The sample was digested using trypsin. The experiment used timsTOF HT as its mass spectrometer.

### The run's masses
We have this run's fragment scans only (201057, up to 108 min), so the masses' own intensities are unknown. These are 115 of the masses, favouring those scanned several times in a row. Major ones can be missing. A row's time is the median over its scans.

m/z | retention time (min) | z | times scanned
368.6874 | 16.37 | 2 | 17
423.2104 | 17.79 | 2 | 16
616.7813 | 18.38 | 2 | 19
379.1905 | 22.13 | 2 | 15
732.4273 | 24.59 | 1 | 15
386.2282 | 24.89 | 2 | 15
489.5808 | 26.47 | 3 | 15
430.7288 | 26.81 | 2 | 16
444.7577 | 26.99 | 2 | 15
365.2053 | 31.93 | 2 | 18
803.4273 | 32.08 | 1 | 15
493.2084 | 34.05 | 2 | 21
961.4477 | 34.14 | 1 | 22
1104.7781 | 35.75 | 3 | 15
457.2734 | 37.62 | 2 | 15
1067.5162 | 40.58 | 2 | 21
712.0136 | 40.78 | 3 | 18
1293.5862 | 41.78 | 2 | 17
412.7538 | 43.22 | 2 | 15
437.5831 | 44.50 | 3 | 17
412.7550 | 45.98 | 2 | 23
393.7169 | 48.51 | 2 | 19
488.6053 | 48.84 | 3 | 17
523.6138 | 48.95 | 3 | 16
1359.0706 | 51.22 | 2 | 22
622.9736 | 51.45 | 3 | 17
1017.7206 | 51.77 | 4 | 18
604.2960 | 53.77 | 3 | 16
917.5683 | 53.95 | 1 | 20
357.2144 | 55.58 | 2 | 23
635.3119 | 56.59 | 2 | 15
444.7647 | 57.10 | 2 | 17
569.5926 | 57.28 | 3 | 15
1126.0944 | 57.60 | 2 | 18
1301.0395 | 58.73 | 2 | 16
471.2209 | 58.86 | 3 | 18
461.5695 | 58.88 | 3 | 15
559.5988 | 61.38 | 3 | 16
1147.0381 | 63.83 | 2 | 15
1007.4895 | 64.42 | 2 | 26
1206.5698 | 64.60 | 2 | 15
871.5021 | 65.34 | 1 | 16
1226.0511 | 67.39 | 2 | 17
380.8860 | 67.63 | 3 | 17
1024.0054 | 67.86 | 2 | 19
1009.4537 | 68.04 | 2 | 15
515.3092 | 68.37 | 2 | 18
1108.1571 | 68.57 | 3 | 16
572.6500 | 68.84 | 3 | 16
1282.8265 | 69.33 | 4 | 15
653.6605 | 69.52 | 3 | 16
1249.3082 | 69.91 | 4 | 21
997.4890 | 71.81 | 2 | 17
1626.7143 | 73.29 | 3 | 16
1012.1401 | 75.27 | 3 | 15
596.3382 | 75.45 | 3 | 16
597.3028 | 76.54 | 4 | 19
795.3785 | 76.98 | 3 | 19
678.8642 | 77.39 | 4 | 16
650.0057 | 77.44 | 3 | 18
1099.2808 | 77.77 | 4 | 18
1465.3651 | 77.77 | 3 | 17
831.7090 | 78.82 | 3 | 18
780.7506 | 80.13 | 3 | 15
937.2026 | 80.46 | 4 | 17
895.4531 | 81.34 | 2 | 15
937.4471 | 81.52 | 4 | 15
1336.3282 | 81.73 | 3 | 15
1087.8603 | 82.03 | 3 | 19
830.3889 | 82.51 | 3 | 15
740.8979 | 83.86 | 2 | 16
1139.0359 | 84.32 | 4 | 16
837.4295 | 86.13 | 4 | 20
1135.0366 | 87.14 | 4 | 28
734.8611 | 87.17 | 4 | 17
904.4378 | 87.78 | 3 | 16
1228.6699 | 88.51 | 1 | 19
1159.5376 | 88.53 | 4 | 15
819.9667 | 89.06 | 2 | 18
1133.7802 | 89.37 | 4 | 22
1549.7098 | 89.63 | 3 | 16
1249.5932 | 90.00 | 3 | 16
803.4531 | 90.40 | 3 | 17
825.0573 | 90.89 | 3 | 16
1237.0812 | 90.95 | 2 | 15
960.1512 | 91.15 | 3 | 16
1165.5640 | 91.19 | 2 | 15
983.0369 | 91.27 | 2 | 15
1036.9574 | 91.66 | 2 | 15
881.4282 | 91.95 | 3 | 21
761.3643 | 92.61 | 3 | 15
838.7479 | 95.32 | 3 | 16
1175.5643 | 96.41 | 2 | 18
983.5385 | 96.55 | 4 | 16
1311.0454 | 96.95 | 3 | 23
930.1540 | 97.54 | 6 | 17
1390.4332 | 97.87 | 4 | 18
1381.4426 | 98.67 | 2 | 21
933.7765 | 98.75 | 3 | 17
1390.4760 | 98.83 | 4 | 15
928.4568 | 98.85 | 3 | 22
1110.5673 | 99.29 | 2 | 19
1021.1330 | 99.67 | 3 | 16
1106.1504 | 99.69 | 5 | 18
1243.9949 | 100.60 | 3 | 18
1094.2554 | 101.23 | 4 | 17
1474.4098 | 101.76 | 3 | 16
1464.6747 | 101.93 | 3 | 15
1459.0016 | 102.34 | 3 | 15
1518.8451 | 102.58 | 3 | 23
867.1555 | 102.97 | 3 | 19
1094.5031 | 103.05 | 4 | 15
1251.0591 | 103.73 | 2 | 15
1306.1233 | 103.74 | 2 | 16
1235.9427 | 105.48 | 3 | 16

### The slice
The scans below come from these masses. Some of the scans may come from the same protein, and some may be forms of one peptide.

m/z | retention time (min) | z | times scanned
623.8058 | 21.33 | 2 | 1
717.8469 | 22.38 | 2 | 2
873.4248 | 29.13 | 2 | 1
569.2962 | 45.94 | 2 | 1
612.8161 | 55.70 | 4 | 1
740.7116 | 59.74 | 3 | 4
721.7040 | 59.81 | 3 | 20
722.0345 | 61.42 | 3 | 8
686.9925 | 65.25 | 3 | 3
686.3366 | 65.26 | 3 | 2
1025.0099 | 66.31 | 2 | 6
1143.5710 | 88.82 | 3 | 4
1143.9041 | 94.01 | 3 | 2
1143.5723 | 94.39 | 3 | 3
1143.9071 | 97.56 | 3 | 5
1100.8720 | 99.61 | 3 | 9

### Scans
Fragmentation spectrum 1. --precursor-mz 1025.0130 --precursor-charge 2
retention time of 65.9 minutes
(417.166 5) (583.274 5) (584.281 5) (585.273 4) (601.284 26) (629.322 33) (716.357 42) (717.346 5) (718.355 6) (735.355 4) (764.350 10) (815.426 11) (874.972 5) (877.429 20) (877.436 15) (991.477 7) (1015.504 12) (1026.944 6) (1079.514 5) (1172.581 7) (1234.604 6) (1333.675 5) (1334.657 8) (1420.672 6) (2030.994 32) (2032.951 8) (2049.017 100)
Peak identities: no assignments
Possible peptides: unidentified

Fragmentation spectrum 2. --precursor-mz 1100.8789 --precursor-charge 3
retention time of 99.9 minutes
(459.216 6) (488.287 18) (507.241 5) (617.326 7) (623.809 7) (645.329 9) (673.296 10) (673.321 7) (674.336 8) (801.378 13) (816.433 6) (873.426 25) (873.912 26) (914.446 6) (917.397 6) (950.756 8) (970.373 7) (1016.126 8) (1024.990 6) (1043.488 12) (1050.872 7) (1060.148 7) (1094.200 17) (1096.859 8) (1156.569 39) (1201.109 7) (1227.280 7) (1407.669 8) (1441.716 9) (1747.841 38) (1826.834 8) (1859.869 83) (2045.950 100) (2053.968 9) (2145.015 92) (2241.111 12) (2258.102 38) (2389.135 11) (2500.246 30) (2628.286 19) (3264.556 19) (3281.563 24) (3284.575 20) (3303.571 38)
Peak identities: y4 at 488.287, y5 +E at 617.326, y7 +QA at 816.433, y11²⁺ at 623.809, y12²⁺ +T at 674.336, y16²⁺ at 873.426, y17 +N at 1859.869, y18 +W at 2045.950, y19 +V at 2145.015, y20 +I at 2258.102, y22 +LE at 2500.246, y23 +Q at 2628.286, b4 at 459.216, b6 +DV at 673.296, b7 +Q at 801.378, b8 +L at 914.446, b9 +E at 1043.488, b10 +I at 1156.569, b12 +VW at 1441.716, y20-NH3 at 2241.111
Possible peptides: {"SEEIDVQLEIVWNPVDSTSSQQQAELNNK": "90%"}
From: Uncharacterized protein (A0A6M4B9T0, Pseudomonas phage Epa15)

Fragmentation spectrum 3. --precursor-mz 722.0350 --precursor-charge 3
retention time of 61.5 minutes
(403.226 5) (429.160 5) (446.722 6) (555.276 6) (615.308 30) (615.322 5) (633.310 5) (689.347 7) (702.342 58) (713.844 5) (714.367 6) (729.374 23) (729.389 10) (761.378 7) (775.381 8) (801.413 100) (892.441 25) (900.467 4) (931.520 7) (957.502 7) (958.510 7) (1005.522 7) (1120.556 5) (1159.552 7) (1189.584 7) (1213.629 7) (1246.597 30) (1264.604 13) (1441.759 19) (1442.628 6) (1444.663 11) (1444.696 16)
Peak identities: y3 +EVR at 403.226, y5 +PD at 615.308, y6 +S at 702.342, y7 +V at 801.413, y8 +V at 900.467, y9 +G at 957.502, y11 +N[Deamidated]S at 1159.552, b7 at 729.374, b8 +Y at 892.441, b8²⁺ at 446.722, b9 +I at 1005.522, b10 +N[Deamidated] at 1120.556, b12 +SG at 1264.604, b15²⁺ +VVS at 775.381, b11-H2O at 1189.584, b12-H2O at 1246.597, internal-SPDE at 429.160, y9 isotope at 958.510
Possible peptides: {"KAATDEIYIN[Deamidated]SGVVSPDEVR": "98%"}
From: Uncharacterized protein (A0A6M4B9T0, Pseudomonas phage Epa15)

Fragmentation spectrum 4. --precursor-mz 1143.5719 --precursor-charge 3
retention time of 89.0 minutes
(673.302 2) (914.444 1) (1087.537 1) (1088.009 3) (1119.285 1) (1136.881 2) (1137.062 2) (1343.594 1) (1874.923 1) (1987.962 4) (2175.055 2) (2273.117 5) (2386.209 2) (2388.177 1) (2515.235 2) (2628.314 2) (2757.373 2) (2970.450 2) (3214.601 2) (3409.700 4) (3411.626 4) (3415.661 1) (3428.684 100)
Compared with scan 2, this peptide measures about 128.08 Da heavier. The peaks in common include scan 2's b6 and b8. Moved by the same mass: scan 2's y17 to 1987.962 (y18 here), y19 to 2273.117 (y20 here), y20 to 2386.209 (y21 here), y22 to 2628.314 (y23 here).
Peak identities: y18 at 1987.962, y19²⁺ +W at 1087.537, y20 +V at 2273.117, y20²⁺ at 1137.062, y21 +I at 2386.209, y22 +E at 2515.235, y23 +L at 2628.314, y26 +DVQ at 2970.450, b6 at 673.302, b8 +QL at 914.444, parent at 3428.684
Possible peptides: {"SEEIDVQLEIVWNPVDSTSSQQQAELNNKK": "90%"}
From: Uncharacterized protein (A0A6M4B9T0, Pseudomonas phage Epa15)

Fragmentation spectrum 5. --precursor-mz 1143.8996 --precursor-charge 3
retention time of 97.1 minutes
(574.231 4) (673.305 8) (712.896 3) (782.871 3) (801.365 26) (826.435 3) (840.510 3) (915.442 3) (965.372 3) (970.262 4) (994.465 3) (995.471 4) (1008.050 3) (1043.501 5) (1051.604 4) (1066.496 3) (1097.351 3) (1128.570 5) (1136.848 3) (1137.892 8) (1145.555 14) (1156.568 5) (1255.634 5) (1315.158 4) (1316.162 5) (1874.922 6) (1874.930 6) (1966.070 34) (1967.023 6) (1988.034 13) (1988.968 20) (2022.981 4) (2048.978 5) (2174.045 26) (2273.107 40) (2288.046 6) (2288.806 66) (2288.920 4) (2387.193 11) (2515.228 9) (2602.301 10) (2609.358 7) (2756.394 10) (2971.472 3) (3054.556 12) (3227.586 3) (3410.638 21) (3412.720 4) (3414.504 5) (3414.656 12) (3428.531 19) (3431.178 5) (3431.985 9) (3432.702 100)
Peak identities: y17 at 1874.922, y18 +N at 1988.968, y21 +IVW at 2387.193, y23²⁺ +LE at 1315.158, y26 +DVQ at 2971.472, b5 at 574.231, b6 +V at 673.305, b7 +Q at 801.365, b9 +LE at 1043.501, b10 +I at 1156.568, b11 +V at 1255.634, y20-H2O²⁺ at 1128.570, parent-H2O³⁺ at 1137.892
Possible peptides: {"SEEIDVQLEIVWNPVDSTSSQQQAELNN[Deamidated]KK": "35%", "SEEIDVQLEIVWNPVDSTSSQQQAELN[Deamidated]NKK": "30%", "SEEIDVQLEIVWNPVDSTSSQQ[Deamidated]QAELNNKK": "5%", "SEEIDVQLEIVWNPVDSTSSQQQ[Deamidated]AELNNKK": "5%"}
Same sequence; the site is what is uncertain.
From: Uncharacterized protein (A0A6M4B9T0, Pseudomonas phage Epa15), if the peptide is right

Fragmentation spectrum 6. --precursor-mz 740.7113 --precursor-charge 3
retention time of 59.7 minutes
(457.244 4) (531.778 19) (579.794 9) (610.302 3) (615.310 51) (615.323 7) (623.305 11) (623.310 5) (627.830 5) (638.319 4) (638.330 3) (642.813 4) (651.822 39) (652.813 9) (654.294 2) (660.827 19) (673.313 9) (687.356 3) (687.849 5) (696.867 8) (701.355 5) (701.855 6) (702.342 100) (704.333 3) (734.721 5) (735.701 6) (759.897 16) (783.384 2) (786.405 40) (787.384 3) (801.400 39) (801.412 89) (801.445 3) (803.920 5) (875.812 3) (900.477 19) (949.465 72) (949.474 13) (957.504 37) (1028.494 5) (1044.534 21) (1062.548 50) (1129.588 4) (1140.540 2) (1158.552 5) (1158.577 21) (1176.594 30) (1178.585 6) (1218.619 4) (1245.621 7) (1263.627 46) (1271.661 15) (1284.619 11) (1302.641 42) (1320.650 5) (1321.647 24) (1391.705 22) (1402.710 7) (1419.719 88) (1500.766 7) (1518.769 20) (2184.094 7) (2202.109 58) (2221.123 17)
Against scan 3, the neutral mass is about 56.03 Da heavier. Shared peaks include that scan's y5, y6, y7, y8 and y9. Moved by the same mass: scan 3's b10 to 1176.594, b12 to 1320.650.
Peak identities: y5 at 615.310, y6 +S at 702.342, y7 +V at 801.412, y8 +V at 900.477, y9 +G at 957.504, y10 +S at 1044.534, y11 +N at 1158.577, y11²⁺ at 579.794, y12 +I at 1271.661, b6 at 673.313, b7 +I at 786.405, b8 +Y at 949.465, b9 +I at 1062.548, b9²⁺ at 531.778, b10 +N at 1176.594, b11 +S at 1263.627, b12 +G at 1320.650, b12²⁺ at 660.827, b13 +V at 1419.719, b14 +V at 1518.769, b14²⁺ at 759.897, b11-H2O at 1245.621, b11-H2O²⁺ at 623.310, b12-H2O at 1302.641, b12-H2O²⁺ at 651.822, b13-H2O²⁺ at 701.355, b13-NH3²⁺ at 701.855, b14-H2O at 1500.766
Possible peptides: {"K[Carbamidomethyl]AATDEIYINSGVVSPDEVR": "60%", "KAATD[Carbamidomethyl]EIYINSGVVSPDEVR": "5%", "KAATDE[Carbamidomethyl]IYINSGVVSPDEVR": "5%"}
Same sequence; the site is what is uncertain.
From: Uncharacterized protein (A0A6M4B9T0, Pseudomonas phage Epa15), if the peptide is right

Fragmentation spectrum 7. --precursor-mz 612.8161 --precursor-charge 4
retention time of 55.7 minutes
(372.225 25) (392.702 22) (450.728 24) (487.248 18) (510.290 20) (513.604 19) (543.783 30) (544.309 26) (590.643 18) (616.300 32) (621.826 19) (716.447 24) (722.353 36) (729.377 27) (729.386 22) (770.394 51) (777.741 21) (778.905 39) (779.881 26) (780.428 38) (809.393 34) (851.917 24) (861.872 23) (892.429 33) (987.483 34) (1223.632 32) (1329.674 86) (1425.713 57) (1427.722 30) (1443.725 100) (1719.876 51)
Against scan 3, the neutral mass is about 284.15 Da heavier. Recurring here: scan 3's b7 and b8. Moved by the same mass: scan 3's y11 to 1443.725 (y13 here).
Peak identities: y7²⁺ at 450.728, y8 +S at 987.483, y9²⁺ +V at 543.783, y11²⁺ +GV at 621.826, y12 +S at 1329.674, y13 +N at 1443.725, y13²⁺ at 722.353, y14²⁺ +I at 778.905, y15 +Y at 1719.876, b4 at 372.225, b5 +D at 487.248, b6 +E at 616.300, b7 +I at 729.377, b8 +Y at 892.429, y13-H2O at 1425.713, y14-NH3²⁺ at 770.394, y15-NH3²⁺ at 851.917
Possible peptides: {"KAATDEIYINSGVVSPDEVRER": "99%"}
From: Uncharacterized protein (A0A6M4B9T0, Pseudomonas phage Epa15)

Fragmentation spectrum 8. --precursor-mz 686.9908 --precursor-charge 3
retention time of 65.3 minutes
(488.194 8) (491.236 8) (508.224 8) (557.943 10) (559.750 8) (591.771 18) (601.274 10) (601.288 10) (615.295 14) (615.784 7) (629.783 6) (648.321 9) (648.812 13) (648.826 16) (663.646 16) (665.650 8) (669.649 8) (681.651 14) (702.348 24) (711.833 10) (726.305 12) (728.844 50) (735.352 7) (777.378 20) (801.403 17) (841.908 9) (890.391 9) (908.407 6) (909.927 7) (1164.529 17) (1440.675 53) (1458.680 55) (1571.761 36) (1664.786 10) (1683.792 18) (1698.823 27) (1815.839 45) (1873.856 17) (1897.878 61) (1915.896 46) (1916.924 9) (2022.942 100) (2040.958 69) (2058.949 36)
Peak identities: no assignments
Possible peptides: no confident match

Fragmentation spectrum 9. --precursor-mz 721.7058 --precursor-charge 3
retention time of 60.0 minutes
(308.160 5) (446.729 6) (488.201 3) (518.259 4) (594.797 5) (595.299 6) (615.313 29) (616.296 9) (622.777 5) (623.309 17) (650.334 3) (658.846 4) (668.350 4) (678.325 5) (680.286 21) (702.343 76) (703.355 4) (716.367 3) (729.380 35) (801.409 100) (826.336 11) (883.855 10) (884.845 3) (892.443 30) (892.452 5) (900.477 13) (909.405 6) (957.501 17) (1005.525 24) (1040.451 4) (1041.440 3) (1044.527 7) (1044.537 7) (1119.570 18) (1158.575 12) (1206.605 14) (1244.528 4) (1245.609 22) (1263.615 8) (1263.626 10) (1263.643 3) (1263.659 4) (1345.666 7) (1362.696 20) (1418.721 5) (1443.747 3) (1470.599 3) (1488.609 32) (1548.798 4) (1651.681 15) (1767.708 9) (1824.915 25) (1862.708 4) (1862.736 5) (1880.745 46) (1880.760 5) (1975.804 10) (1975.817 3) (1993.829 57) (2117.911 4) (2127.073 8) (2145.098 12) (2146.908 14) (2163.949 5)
Against scan 3, this peptide measures about 0.99 Da lighter. Shared peaks include scan 3's b8, b8²⁺, b9, y5, y6, y7, y8 and y9. Moved by the same mass: scan 3's b10 to 1119.570, b12 to 1263.626, y11 to 1158.575.
Peak identities: y4 at 518.259, y5 +P at 615.313, y5²⁺ at 308.160, y6 +S at 702.343, y7 +V at 801.409, y8 +V at 900.477, y9 +G at 957.501, y10 +S at 1044.537, y11 +N at 1158.575, b6 at 616.296, b7 +I at 729.380, b8 +Y at 892.443, b8²⁺ at 446.729, b9 +I at 1005.525, b10 +N at 1119.570, b11 +S at 1206.605, b12 +G at 1263.626, b13 +V at 1362.696, b15 +VS at 1548.798, b11-H2O²⁺ at 594.797, b11-NH3²⁺ at 595.299, b12-H2O at 1245.609, b12-H2O²⁺ at 623.309, b13-NH3 at 1345.666, b14-H2O at 1443.747
Possible peptides: {"KAATDEIYINSGVVSPDEVR": "99%"}
From: Uncharacterized protein (A0A6M4B9T0, Pseudomonas phage Epa15)

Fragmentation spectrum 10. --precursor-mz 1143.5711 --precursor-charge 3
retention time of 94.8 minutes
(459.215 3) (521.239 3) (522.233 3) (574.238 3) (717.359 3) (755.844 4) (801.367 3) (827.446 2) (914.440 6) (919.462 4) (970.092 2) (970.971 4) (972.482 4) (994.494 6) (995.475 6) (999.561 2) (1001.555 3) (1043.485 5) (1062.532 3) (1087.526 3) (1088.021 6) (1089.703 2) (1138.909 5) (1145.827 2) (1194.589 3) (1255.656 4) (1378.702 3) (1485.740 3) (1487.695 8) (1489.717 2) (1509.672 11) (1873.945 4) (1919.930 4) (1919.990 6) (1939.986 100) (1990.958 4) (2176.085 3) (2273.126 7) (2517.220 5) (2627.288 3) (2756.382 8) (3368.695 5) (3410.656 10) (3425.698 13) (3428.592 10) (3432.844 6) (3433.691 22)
Same precursor as scan 4, but 6 min later. Recurring here: that scan's b8, y19²⁺ and y20.
Peak identities: y17 at 1873.945, y18²⁺ +N at 994.494, y19²⁺ +W at 1087.526, y20 +V at 2273.126, y24 at 2756.382, y24²⁺ at 1378.702, y26²⁺ +DV at 1485.740, b4 at 459.215, b5 +D at 574.238, b7 +VQ at 801.367, b8 +L at 914.440, b9 +E at 1043.485, b11 +IV at 1255.656, y19²⁺ isotope at 1088.021
Possible peptides: {"SEEIDVQLEIVWNPVDSTSSQQQAELNNKK": "90%"}
From: Uncharacterized protein (A0A6M4B9T0, Pseudomonas phage Epa15)

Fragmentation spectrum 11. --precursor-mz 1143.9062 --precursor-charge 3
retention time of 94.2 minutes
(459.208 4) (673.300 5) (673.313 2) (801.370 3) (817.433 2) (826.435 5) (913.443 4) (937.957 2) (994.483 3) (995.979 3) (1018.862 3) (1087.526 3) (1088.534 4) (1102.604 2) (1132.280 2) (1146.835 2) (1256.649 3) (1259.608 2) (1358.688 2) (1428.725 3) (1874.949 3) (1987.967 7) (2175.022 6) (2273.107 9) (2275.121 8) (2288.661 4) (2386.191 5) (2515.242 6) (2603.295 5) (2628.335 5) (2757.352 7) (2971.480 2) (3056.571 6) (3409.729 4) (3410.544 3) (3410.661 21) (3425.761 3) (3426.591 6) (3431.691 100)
Peak identities: y18 at 1987.967, y18²⁺ at 994.483, y19²⁺ +W at 1087.526, y20 +V at 2273.107, y21 +I at 2386.191, y22 +E at 2515.242, y23 +L at 2628.335, b4 at 459.208, b6 +DV at 673.300, b7 +Q at 801.370
Possible peptides: {"SEEIDVQLEIVWNPVDSTSSQQQAELNNKK picked at isotope +1": "85%"}
From: Uncharacterized protein (A0A6M4B9T0, Pseudomonas phage Epa15)

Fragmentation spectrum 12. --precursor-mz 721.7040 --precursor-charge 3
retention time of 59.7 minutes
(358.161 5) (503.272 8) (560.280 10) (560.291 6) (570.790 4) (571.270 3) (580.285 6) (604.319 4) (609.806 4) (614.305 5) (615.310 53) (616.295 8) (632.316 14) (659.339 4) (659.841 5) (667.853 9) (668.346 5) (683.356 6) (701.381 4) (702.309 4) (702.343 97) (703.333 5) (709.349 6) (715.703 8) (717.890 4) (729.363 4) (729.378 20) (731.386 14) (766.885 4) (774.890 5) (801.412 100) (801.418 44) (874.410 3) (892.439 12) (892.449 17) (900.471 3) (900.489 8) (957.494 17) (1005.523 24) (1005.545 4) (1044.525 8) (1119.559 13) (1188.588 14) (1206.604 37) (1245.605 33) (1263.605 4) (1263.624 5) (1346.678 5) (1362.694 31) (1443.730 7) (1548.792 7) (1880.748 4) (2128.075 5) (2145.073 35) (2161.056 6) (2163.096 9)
The same precursor as scan 9 and at about the same time. The peaks in common include that scan's b13, b15, y5, y6, y7, y8, y9 and y10.
Peak identities: y5 at 615.310, y6 +S at 702.343, y7 +V at 801.412, y8 +V at 900.471, y9 +G at 957.494, y10 +S at 1044.525, b6 at 616.295, b7 +I at 729.378, b8 +Y at 892.439, b9 +I at 1005.523, b9²⁺ at 503.272, b10 +N at 1119.559, b10²⁺ at 560.291, b11 +S at 1206.604, b12 +G at 1263.624, b12²⁺ at 632.316, b13 +V at 1362.694, b14²⁺ +V at 731.386, b15 +S at 1548.792, b15²⁺ at 774.890, y11-H2O²⁺ at 570.790, y11-NH3²⁺ at 571.270, y13-NH3²⁺ at 709.349, b11-H2O at 1188.588, b12-H2O at 1245.605, b14-H2O at 1443.730, a7 at 701.381, parent-H2O³⁺ at 715.703, parent at 2163.096, internal-DEI at 358.161
Possible peptides: {"KAATDEIYINSGVVSPDEVR": "99%"}
From: Uncharacterized protein (A0A6M4B9T0, Pseudomonas phage Epa15)

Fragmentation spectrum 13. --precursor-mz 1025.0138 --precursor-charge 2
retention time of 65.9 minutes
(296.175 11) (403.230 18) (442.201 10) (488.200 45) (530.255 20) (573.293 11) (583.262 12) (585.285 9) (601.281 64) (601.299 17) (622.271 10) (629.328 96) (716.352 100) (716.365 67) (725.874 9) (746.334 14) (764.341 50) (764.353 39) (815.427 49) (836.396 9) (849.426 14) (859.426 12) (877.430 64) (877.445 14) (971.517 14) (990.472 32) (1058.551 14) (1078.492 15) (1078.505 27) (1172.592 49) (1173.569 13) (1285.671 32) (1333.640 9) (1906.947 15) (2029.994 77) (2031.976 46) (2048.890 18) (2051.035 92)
Peak identities: no assignments
Possible peptides: no confident match

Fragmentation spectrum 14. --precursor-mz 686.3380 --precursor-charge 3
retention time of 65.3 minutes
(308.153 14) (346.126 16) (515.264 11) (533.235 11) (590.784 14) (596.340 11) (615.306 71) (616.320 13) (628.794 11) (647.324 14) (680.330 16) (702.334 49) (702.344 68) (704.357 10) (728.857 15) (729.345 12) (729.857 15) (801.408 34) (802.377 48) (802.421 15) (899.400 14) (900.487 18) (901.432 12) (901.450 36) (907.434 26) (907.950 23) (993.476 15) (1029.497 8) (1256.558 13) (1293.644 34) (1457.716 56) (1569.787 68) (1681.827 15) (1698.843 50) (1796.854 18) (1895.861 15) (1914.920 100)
Peak identities: no assignments
Possible peptides: unknown

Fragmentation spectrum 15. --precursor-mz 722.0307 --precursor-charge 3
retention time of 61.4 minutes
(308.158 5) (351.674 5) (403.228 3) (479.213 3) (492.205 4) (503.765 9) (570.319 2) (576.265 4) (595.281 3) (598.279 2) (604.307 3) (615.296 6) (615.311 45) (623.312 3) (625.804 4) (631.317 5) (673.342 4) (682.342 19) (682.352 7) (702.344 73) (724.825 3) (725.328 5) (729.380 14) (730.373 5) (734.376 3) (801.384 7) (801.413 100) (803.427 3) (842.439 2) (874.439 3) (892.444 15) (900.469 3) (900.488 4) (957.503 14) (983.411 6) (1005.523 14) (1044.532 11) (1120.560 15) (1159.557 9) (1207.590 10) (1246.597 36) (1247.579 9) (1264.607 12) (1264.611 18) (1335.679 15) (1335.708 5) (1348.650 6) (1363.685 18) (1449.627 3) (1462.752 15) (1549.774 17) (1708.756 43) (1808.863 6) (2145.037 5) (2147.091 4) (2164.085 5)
Same precursor as scan 3 and at about the same time. Shared peaks include scan 3's b12, y3, y5, y6, y7, y8, y9 and y11.
Peak identities: y3 +EVR at 403.228, y5 +PD at 615.311, y5²⁺ at 308.158, y6 +S at 702.344, y6²⁺ at 351.674, y7 +V at 801.413, y8 +V at 900.469, y9 +G at 957.503, y10 +S at 1044.532, y11 +N[Deamidated] at 1159.557, b7 at 729.380, b8 +Y at 892.444, b9 +I at 1005.523, b10 +N[Deamidated] at 1120.560, b11 +S at 1207.590, b11²⁺ at 604.307, b12 +G at 1264.607, b13 +V at 1363.685, b13²⁺ at 682.342, b14 +V at 1462.752, b15 +S at 1549.774, b6-H2O at 598.279, b8-H2O at 874.439, b11-H2O²⁺ at 595.281, b12-H2O at 1246.597, b12-NH3 at 1247.579, b13-H2O²⁺ at 673.342, a13 at 1335.679, parent at 2164.085, internal-YIN[Deamidated]S at 479.213
Possible peptides: {"KAATDEIYIN[Deamidated]SGVVSPDEVR": "99%"}
From: Uncharacterized protein (A0A6M4B9T0, Pseudomonas phage Epa15)

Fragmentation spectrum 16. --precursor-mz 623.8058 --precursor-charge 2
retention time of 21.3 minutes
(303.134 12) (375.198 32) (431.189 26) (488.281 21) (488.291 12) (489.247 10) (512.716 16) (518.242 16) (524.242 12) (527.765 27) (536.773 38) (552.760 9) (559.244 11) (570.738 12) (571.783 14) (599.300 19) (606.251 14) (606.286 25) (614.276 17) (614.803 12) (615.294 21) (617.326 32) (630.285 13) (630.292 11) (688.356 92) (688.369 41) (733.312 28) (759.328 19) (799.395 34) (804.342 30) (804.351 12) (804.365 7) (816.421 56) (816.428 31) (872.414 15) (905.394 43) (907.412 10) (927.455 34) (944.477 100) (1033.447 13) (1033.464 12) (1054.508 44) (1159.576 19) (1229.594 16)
Against scan 2, this peptide measures about 2054.02 Da lighter. Shared peaks include that scan's y4, y5 and y7.
Peak identities: y3 +NNK at 375.198, y4 +L at 488.281, y5 +E at 617.326, y6 +A at 688.356, y7 +Q at 816.421, y8 +Q at 944.477, y9²⁺ +Q at 536.773, y10 +S at 1159.576, b3 +SSQ at 303.134, b4 +Q at 431.189, b5 +Q at 559.244, b6 +A at 630.285, b7 +E at 759.328, b8 +L at 872.414, y7-NH3 at 799.395, y8-NH3 at 927.455, y9-H2O²⁺ at 527.765, y10-NH3²⁺ at 571.783, parent-H2O²⁺ at 614.803, parent-NH3²⁺ at 615.294
Possible peptides: {"SSQQQAELNNK": "99%"}
From: Uncharacterized protein (A0A6M4B9T0, Pseudomonas phage Epa15)

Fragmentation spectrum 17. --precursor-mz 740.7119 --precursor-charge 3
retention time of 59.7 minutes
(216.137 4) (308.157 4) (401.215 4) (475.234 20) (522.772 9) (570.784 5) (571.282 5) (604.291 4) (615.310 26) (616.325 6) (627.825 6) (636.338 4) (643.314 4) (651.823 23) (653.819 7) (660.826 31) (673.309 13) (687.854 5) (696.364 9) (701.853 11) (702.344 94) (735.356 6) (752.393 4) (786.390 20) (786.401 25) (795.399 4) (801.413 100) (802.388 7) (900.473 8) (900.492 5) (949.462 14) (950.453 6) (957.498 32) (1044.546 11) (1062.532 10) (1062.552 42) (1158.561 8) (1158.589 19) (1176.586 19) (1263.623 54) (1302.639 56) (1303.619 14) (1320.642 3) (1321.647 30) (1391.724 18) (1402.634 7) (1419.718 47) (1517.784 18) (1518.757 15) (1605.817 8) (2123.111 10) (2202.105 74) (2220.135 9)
Relative to scan 9, the neutral mass is about 57.02 Da heavier. Shared peaks include that scan's y5, y5²⁺, y6, y7, y8, y9, y10 and y11. Moved by the same mass, divided by the ion's charge: scan 9's b6 to 673.309, b7 to 786.401, b8 to 949.462, b8²⁺ to 475.234, b9 to 1062.552.
Peak identities: y5 at 615.310, y5²⁺ at 308.157, y6 +S at 702.344, y7 +V at 801.413, y7²⁺ at 401.215, y8 +V at 900.473, y9 +G at 957.498, y10 +S at 1044.546, y10²⁺ at 522.772, y11 +N at 1158.561, y12²⁺ +I at 636.338, b6 at 673.309, b7 +I at 786.401, b8 +Y at 949.462, b8²⁺ at 475.234, b9 +I at 1062.552, b10 +N at 1176.586, b11 +S at 1263.623, b12 +G at 1320.642, b12²⁺ at 660.826, b13 +V at 1419.718, b14 +V at 1518.757, b15 +S at 1605.817, y11-H2O²⁺ at 570.784, y11-NH3²⁺ at 571.282, y12-NH3²⁺ at 627.825, b10-H2O at 1158.589, b12-H2O at 1302.639, b12-NH3 at 1303.619, b12-H2O²⁺ at 651.823, b13-NH3²⁺ at 701.853, a13 at 1391.724
Possible peptides: {"K[Carbamidomethyl]AATDEIYINSGVVSPDEVR": "60%", "KAATD[Carbamidomethyl]EIYINSGVVSPDEVR": "5%", "KAATDE[Carbamidomethyl]IYINSGVVSPDEVR": "5%"}
Same sequence; the site is what is uncertain.
From: Uncharacterized protein (A0A6M4B9T0, Pseudomonas phage Epa15), if the peptide is right

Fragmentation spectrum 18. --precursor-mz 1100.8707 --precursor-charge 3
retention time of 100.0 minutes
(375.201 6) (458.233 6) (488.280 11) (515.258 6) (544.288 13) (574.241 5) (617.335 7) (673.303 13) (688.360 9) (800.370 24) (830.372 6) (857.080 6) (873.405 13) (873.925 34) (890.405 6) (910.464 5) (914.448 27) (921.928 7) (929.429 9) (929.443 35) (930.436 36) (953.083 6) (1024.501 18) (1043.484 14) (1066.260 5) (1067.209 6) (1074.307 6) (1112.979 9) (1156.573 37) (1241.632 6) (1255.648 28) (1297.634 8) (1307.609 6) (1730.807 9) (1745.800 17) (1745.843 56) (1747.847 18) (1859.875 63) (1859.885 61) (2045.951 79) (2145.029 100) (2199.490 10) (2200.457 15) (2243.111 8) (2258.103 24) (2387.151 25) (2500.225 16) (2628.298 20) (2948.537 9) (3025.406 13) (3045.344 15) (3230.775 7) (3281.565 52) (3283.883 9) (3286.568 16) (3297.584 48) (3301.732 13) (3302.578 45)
The same precursor as scan 2 and at about the same time. Recurring here: that scan's y4, y5, y17, y18, y19, y20, y22 and y23.
Peak identities: y3 +NNK at 375.201, y4 +L at 488.280, y5 +E at 617.335, y6 +A at 688.360, y16 at 1745.843, y16²⁺ at 873.405, y17 +N at 1859.875, y17²⁺ at 930.436, y18 +W at 2045.951, y19 +V at 2145.029, y20 +I at 2258.103, y21 +E at 2387.151, y22 +L at 2500.225, y23 +Q at 2628.298, b5 at 574.241, b6 +V at 673.303, b8 +QL at 914.448, b9 +E at 1043.484, b10 +I at 1156.573, b11 +V at 1255.648, y17-NH3²⁺ at 921.928, y22-H2O²⁺ at 1241.632
Possible peptides: {"SEEIDVQLEIVWNPVDSTSSQQQAELNNK": "90%"}
From: Uncharacterized protein (A0A6M4B9T0, Pseudomonas phage Epa15)

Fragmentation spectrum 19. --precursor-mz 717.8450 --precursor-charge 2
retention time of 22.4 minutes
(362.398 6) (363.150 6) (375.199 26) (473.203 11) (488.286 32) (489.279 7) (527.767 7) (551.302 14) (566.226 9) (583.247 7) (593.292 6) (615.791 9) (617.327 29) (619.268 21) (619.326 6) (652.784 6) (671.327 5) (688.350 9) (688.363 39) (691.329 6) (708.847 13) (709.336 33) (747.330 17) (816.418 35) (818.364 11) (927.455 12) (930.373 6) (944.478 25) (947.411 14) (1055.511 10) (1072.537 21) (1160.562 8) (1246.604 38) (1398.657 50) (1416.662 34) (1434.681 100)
Relative to scan 16, the neutral mass is about 188.08 Da heavier. Shared peaks include scan 16's y3, y4, y5, y6, y7 and y8. Moved by the same mass: scan 16's b4 to 619.268 (b6 here), b5 to 747.330 (b7 here), b6 to 818.364 (b8 here), b7 to 947.411 (b9 here).
Peak identities: y3 +NNK at 375.199, y4 +L at 488.286, y5 +E at 617.327, y6 +A at 688.363, y7 +Q at 816.418, y8 +Q at 944.478, y9 +Q at 1072.537, y11 +SS at 1246.604, b4 at 363.150, b6 +QQ at 619.268, b7 +Q at 747.330, b8 +A at 818.364, b9 +E at 947.411, y8-NH3 at 927.455, y9-NH3 at 1055.511, y9-H2O²⁺ at 527.767, b5-H2O at 473.203, b9-NH3 at 930.373, parent-H2O²⁺ at 708.847, parent-NH3²⁺ at 709.336, parent at 1434.681
Possible peptides: {"STSSQQQAELNNK": "99%"}
From: Uncharacterized protein (A0A6M4B9T0, Pseudomonas phage Epa15)

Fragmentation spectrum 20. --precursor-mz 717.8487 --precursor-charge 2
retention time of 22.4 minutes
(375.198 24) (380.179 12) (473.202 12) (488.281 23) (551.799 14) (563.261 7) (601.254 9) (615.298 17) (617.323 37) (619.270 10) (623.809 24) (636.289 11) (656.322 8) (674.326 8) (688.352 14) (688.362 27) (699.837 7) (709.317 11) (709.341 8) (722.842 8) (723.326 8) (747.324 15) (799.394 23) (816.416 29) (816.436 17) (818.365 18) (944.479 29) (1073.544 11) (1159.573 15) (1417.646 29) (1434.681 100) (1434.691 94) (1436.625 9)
The same precursor as scan 19 and at about the same time. Shared peaks include scan 19's b7, b8, y3, y4, y5, y6, y7 and y8.
Peak identities: y3 +NNK at 375.198, y4 +L at 488.281, y5 +E at 617.323, y6 +A at 688.362, y7 +Q at 816.416, y8 +Q at 944.479, y10 +SQ at 1159.573, y11²⁺ +S at 623.809, y12²⁺ +T at 674.326, b6 at 619.270, b7 +Q at 747.324, b8 +A at 818.365, y7-NH3 at 799.394, y11-NH3²⁺ at 615.298, b5-H2O at 473.202, b6-H2O at 601.254, parent-NH3²⁺ at 709.341, parent at 1434.681
Possible peptides: {"STSSQQQAELNNK": "99%"}
From: Uncharacterized protein (A0A6M4B9T0, Pseudomonas phage Epa15)

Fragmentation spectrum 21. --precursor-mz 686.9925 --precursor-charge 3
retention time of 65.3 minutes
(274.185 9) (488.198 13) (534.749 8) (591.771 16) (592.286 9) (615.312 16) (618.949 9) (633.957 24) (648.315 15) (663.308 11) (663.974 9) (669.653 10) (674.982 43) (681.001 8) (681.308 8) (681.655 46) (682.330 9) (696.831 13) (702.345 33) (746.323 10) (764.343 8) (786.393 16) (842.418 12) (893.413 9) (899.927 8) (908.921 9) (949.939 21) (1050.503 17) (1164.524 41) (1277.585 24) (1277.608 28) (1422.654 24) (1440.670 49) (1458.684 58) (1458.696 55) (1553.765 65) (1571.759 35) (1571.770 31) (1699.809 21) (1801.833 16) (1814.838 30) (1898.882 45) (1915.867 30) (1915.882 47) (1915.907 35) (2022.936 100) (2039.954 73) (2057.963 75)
Peak identities: no assignments
Possible peptides: unidentified

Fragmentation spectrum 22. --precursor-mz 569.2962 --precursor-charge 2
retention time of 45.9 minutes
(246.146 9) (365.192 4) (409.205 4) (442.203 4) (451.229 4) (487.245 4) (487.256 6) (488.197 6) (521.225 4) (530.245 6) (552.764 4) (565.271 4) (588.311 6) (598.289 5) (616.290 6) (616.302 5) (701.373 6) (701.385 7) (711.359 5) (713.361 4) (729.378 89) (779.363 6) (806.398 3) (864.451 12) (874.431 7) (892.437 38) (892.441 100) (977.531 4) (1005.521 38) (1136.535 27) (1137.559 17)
Compared with scan 12, this peptide measures about 1025.51 Da lighter. The peaks in common include scan 12's b6, b7, b8 and b9.
Peak identities: y2 +IN at 246.146, y3 +Y at 409.205, b5 at 487.256, b6 +E at 616.290, b7 +I at 729.378, b7²⁺ at 365.192, b8 +Y at 892.441, b9 +I at 1005.521, b6-H2O at 598.289, b7-H2O at 711.359, b8-H2O at 874.431, a7 at 701.385, a8 at 864.451, a9 at 977.531, internal-DEIY at 521.225
Possible peptides: {"KAATDEIYIN": "99%"}
From: Uncharacterized protein (A0A6M4B9T0, Pseudomonas phage Epa15)

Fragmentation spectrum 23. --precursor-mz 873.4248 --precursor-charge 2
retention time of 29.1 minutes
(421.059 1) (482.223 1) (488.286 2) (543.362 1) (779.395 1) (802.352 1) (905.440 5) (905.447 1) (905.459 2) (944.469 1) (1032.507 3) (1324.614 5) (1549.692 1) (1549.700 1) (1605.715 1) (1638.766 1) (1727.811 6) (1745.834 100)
Peak identities: y4 at 488.286, y8 at 944.469, y14 at 1549.700, b8 at 802.352, b5-H2O at 482.223, parent at 1745.834
Possible peptides: {"PVDSTSSQQQAELNNK": "60%"}
From: Uncharacterized protein (A0A6M4B9T0, Pseudomonas phage Epa15), if the peptide is right

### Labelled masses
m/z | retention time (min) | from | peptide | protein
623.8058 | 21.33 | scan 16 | SSQQQAELNNK | Uncharacterized protein (A0A6M4B9T0)
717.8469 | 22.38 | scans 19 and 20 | STSSQQQAELNNK | Uncharacterized protein (A0A6M4B9T0)
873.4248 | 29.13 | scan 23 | PVDSTSSQQQAELNNK (uncertain) | Uncharacterized protein (A0A6M4B9T0), if the peptide is right
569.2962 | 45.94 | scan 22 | KAATDEIYIN | Uncharacterized protein (A0A6M4B9T0)
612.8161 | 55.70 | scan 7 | KAATDEIYINSGVVSPDEVRER | Uncharacterized protein (A0A6M4B9T0)
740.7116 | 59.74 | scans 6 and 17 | K[Carbamidomethyl]AATDEIYINSGVVSPDEVR (uncertain) | Uncharacterized protein (A0A6M4B9T0), if the peptide is right
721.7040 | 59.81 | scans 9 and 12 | KAATDEIYINSGVVSPDEVR | Uncharacterized protein (A0A6M4B9T0)
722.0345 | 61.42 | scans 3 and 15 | KAATDEIYIN[Deamidated]SGVVSPDEVR | Uncharacterized protein (A0A6M4B9T0)
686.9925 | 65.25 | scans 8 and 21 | not assigned | -
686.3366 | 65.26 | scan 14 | not assigned | -
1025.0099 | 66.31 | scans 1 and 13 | not assigned | -
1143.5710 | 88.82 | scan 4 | SEEIDVQLEIVWNPVDSTSSQQQAELNNKK | Uncharacterized protein (A0A6M4B9T0)
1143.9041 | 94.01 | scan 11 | SEEIDVQLEIVWNPVDSTSSQQQAELNNKK picked at isotope +1 | Uncharacterized protein (A0A6M4B9T0)
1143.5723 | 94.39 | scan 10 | SEEIDVQLEIVWNPVDSTSSQQQAELNNKK | Uncharacterized protein (A0A6M4B9T0)
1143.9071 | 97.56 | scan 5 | SEEIDVQLEIVWNPVDSTSSQQQAELNN[Deamidated]KK (only a guess) | Uncharacterized protein (A0A6M4B9T0), if the peptide is right
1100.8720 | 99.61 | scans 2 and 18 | SEEIDVQLEIVWNPVDSTSSQQQAELNNK | Uncharacterized protein (A0A6M4B9T0)

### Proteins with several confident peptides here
- Scans 2, 3, 4, 7, 9, 10, 11, 12, 15, 16, 18, 19, 20 and 22: 7 peptides of Uncharacterized protein (A0A6M4B9T0, Pseudomonas phage Epa15). These scans cover residues 425-475 of its 765 residues. Scans 5, 6, 17 and 23 may belong here too.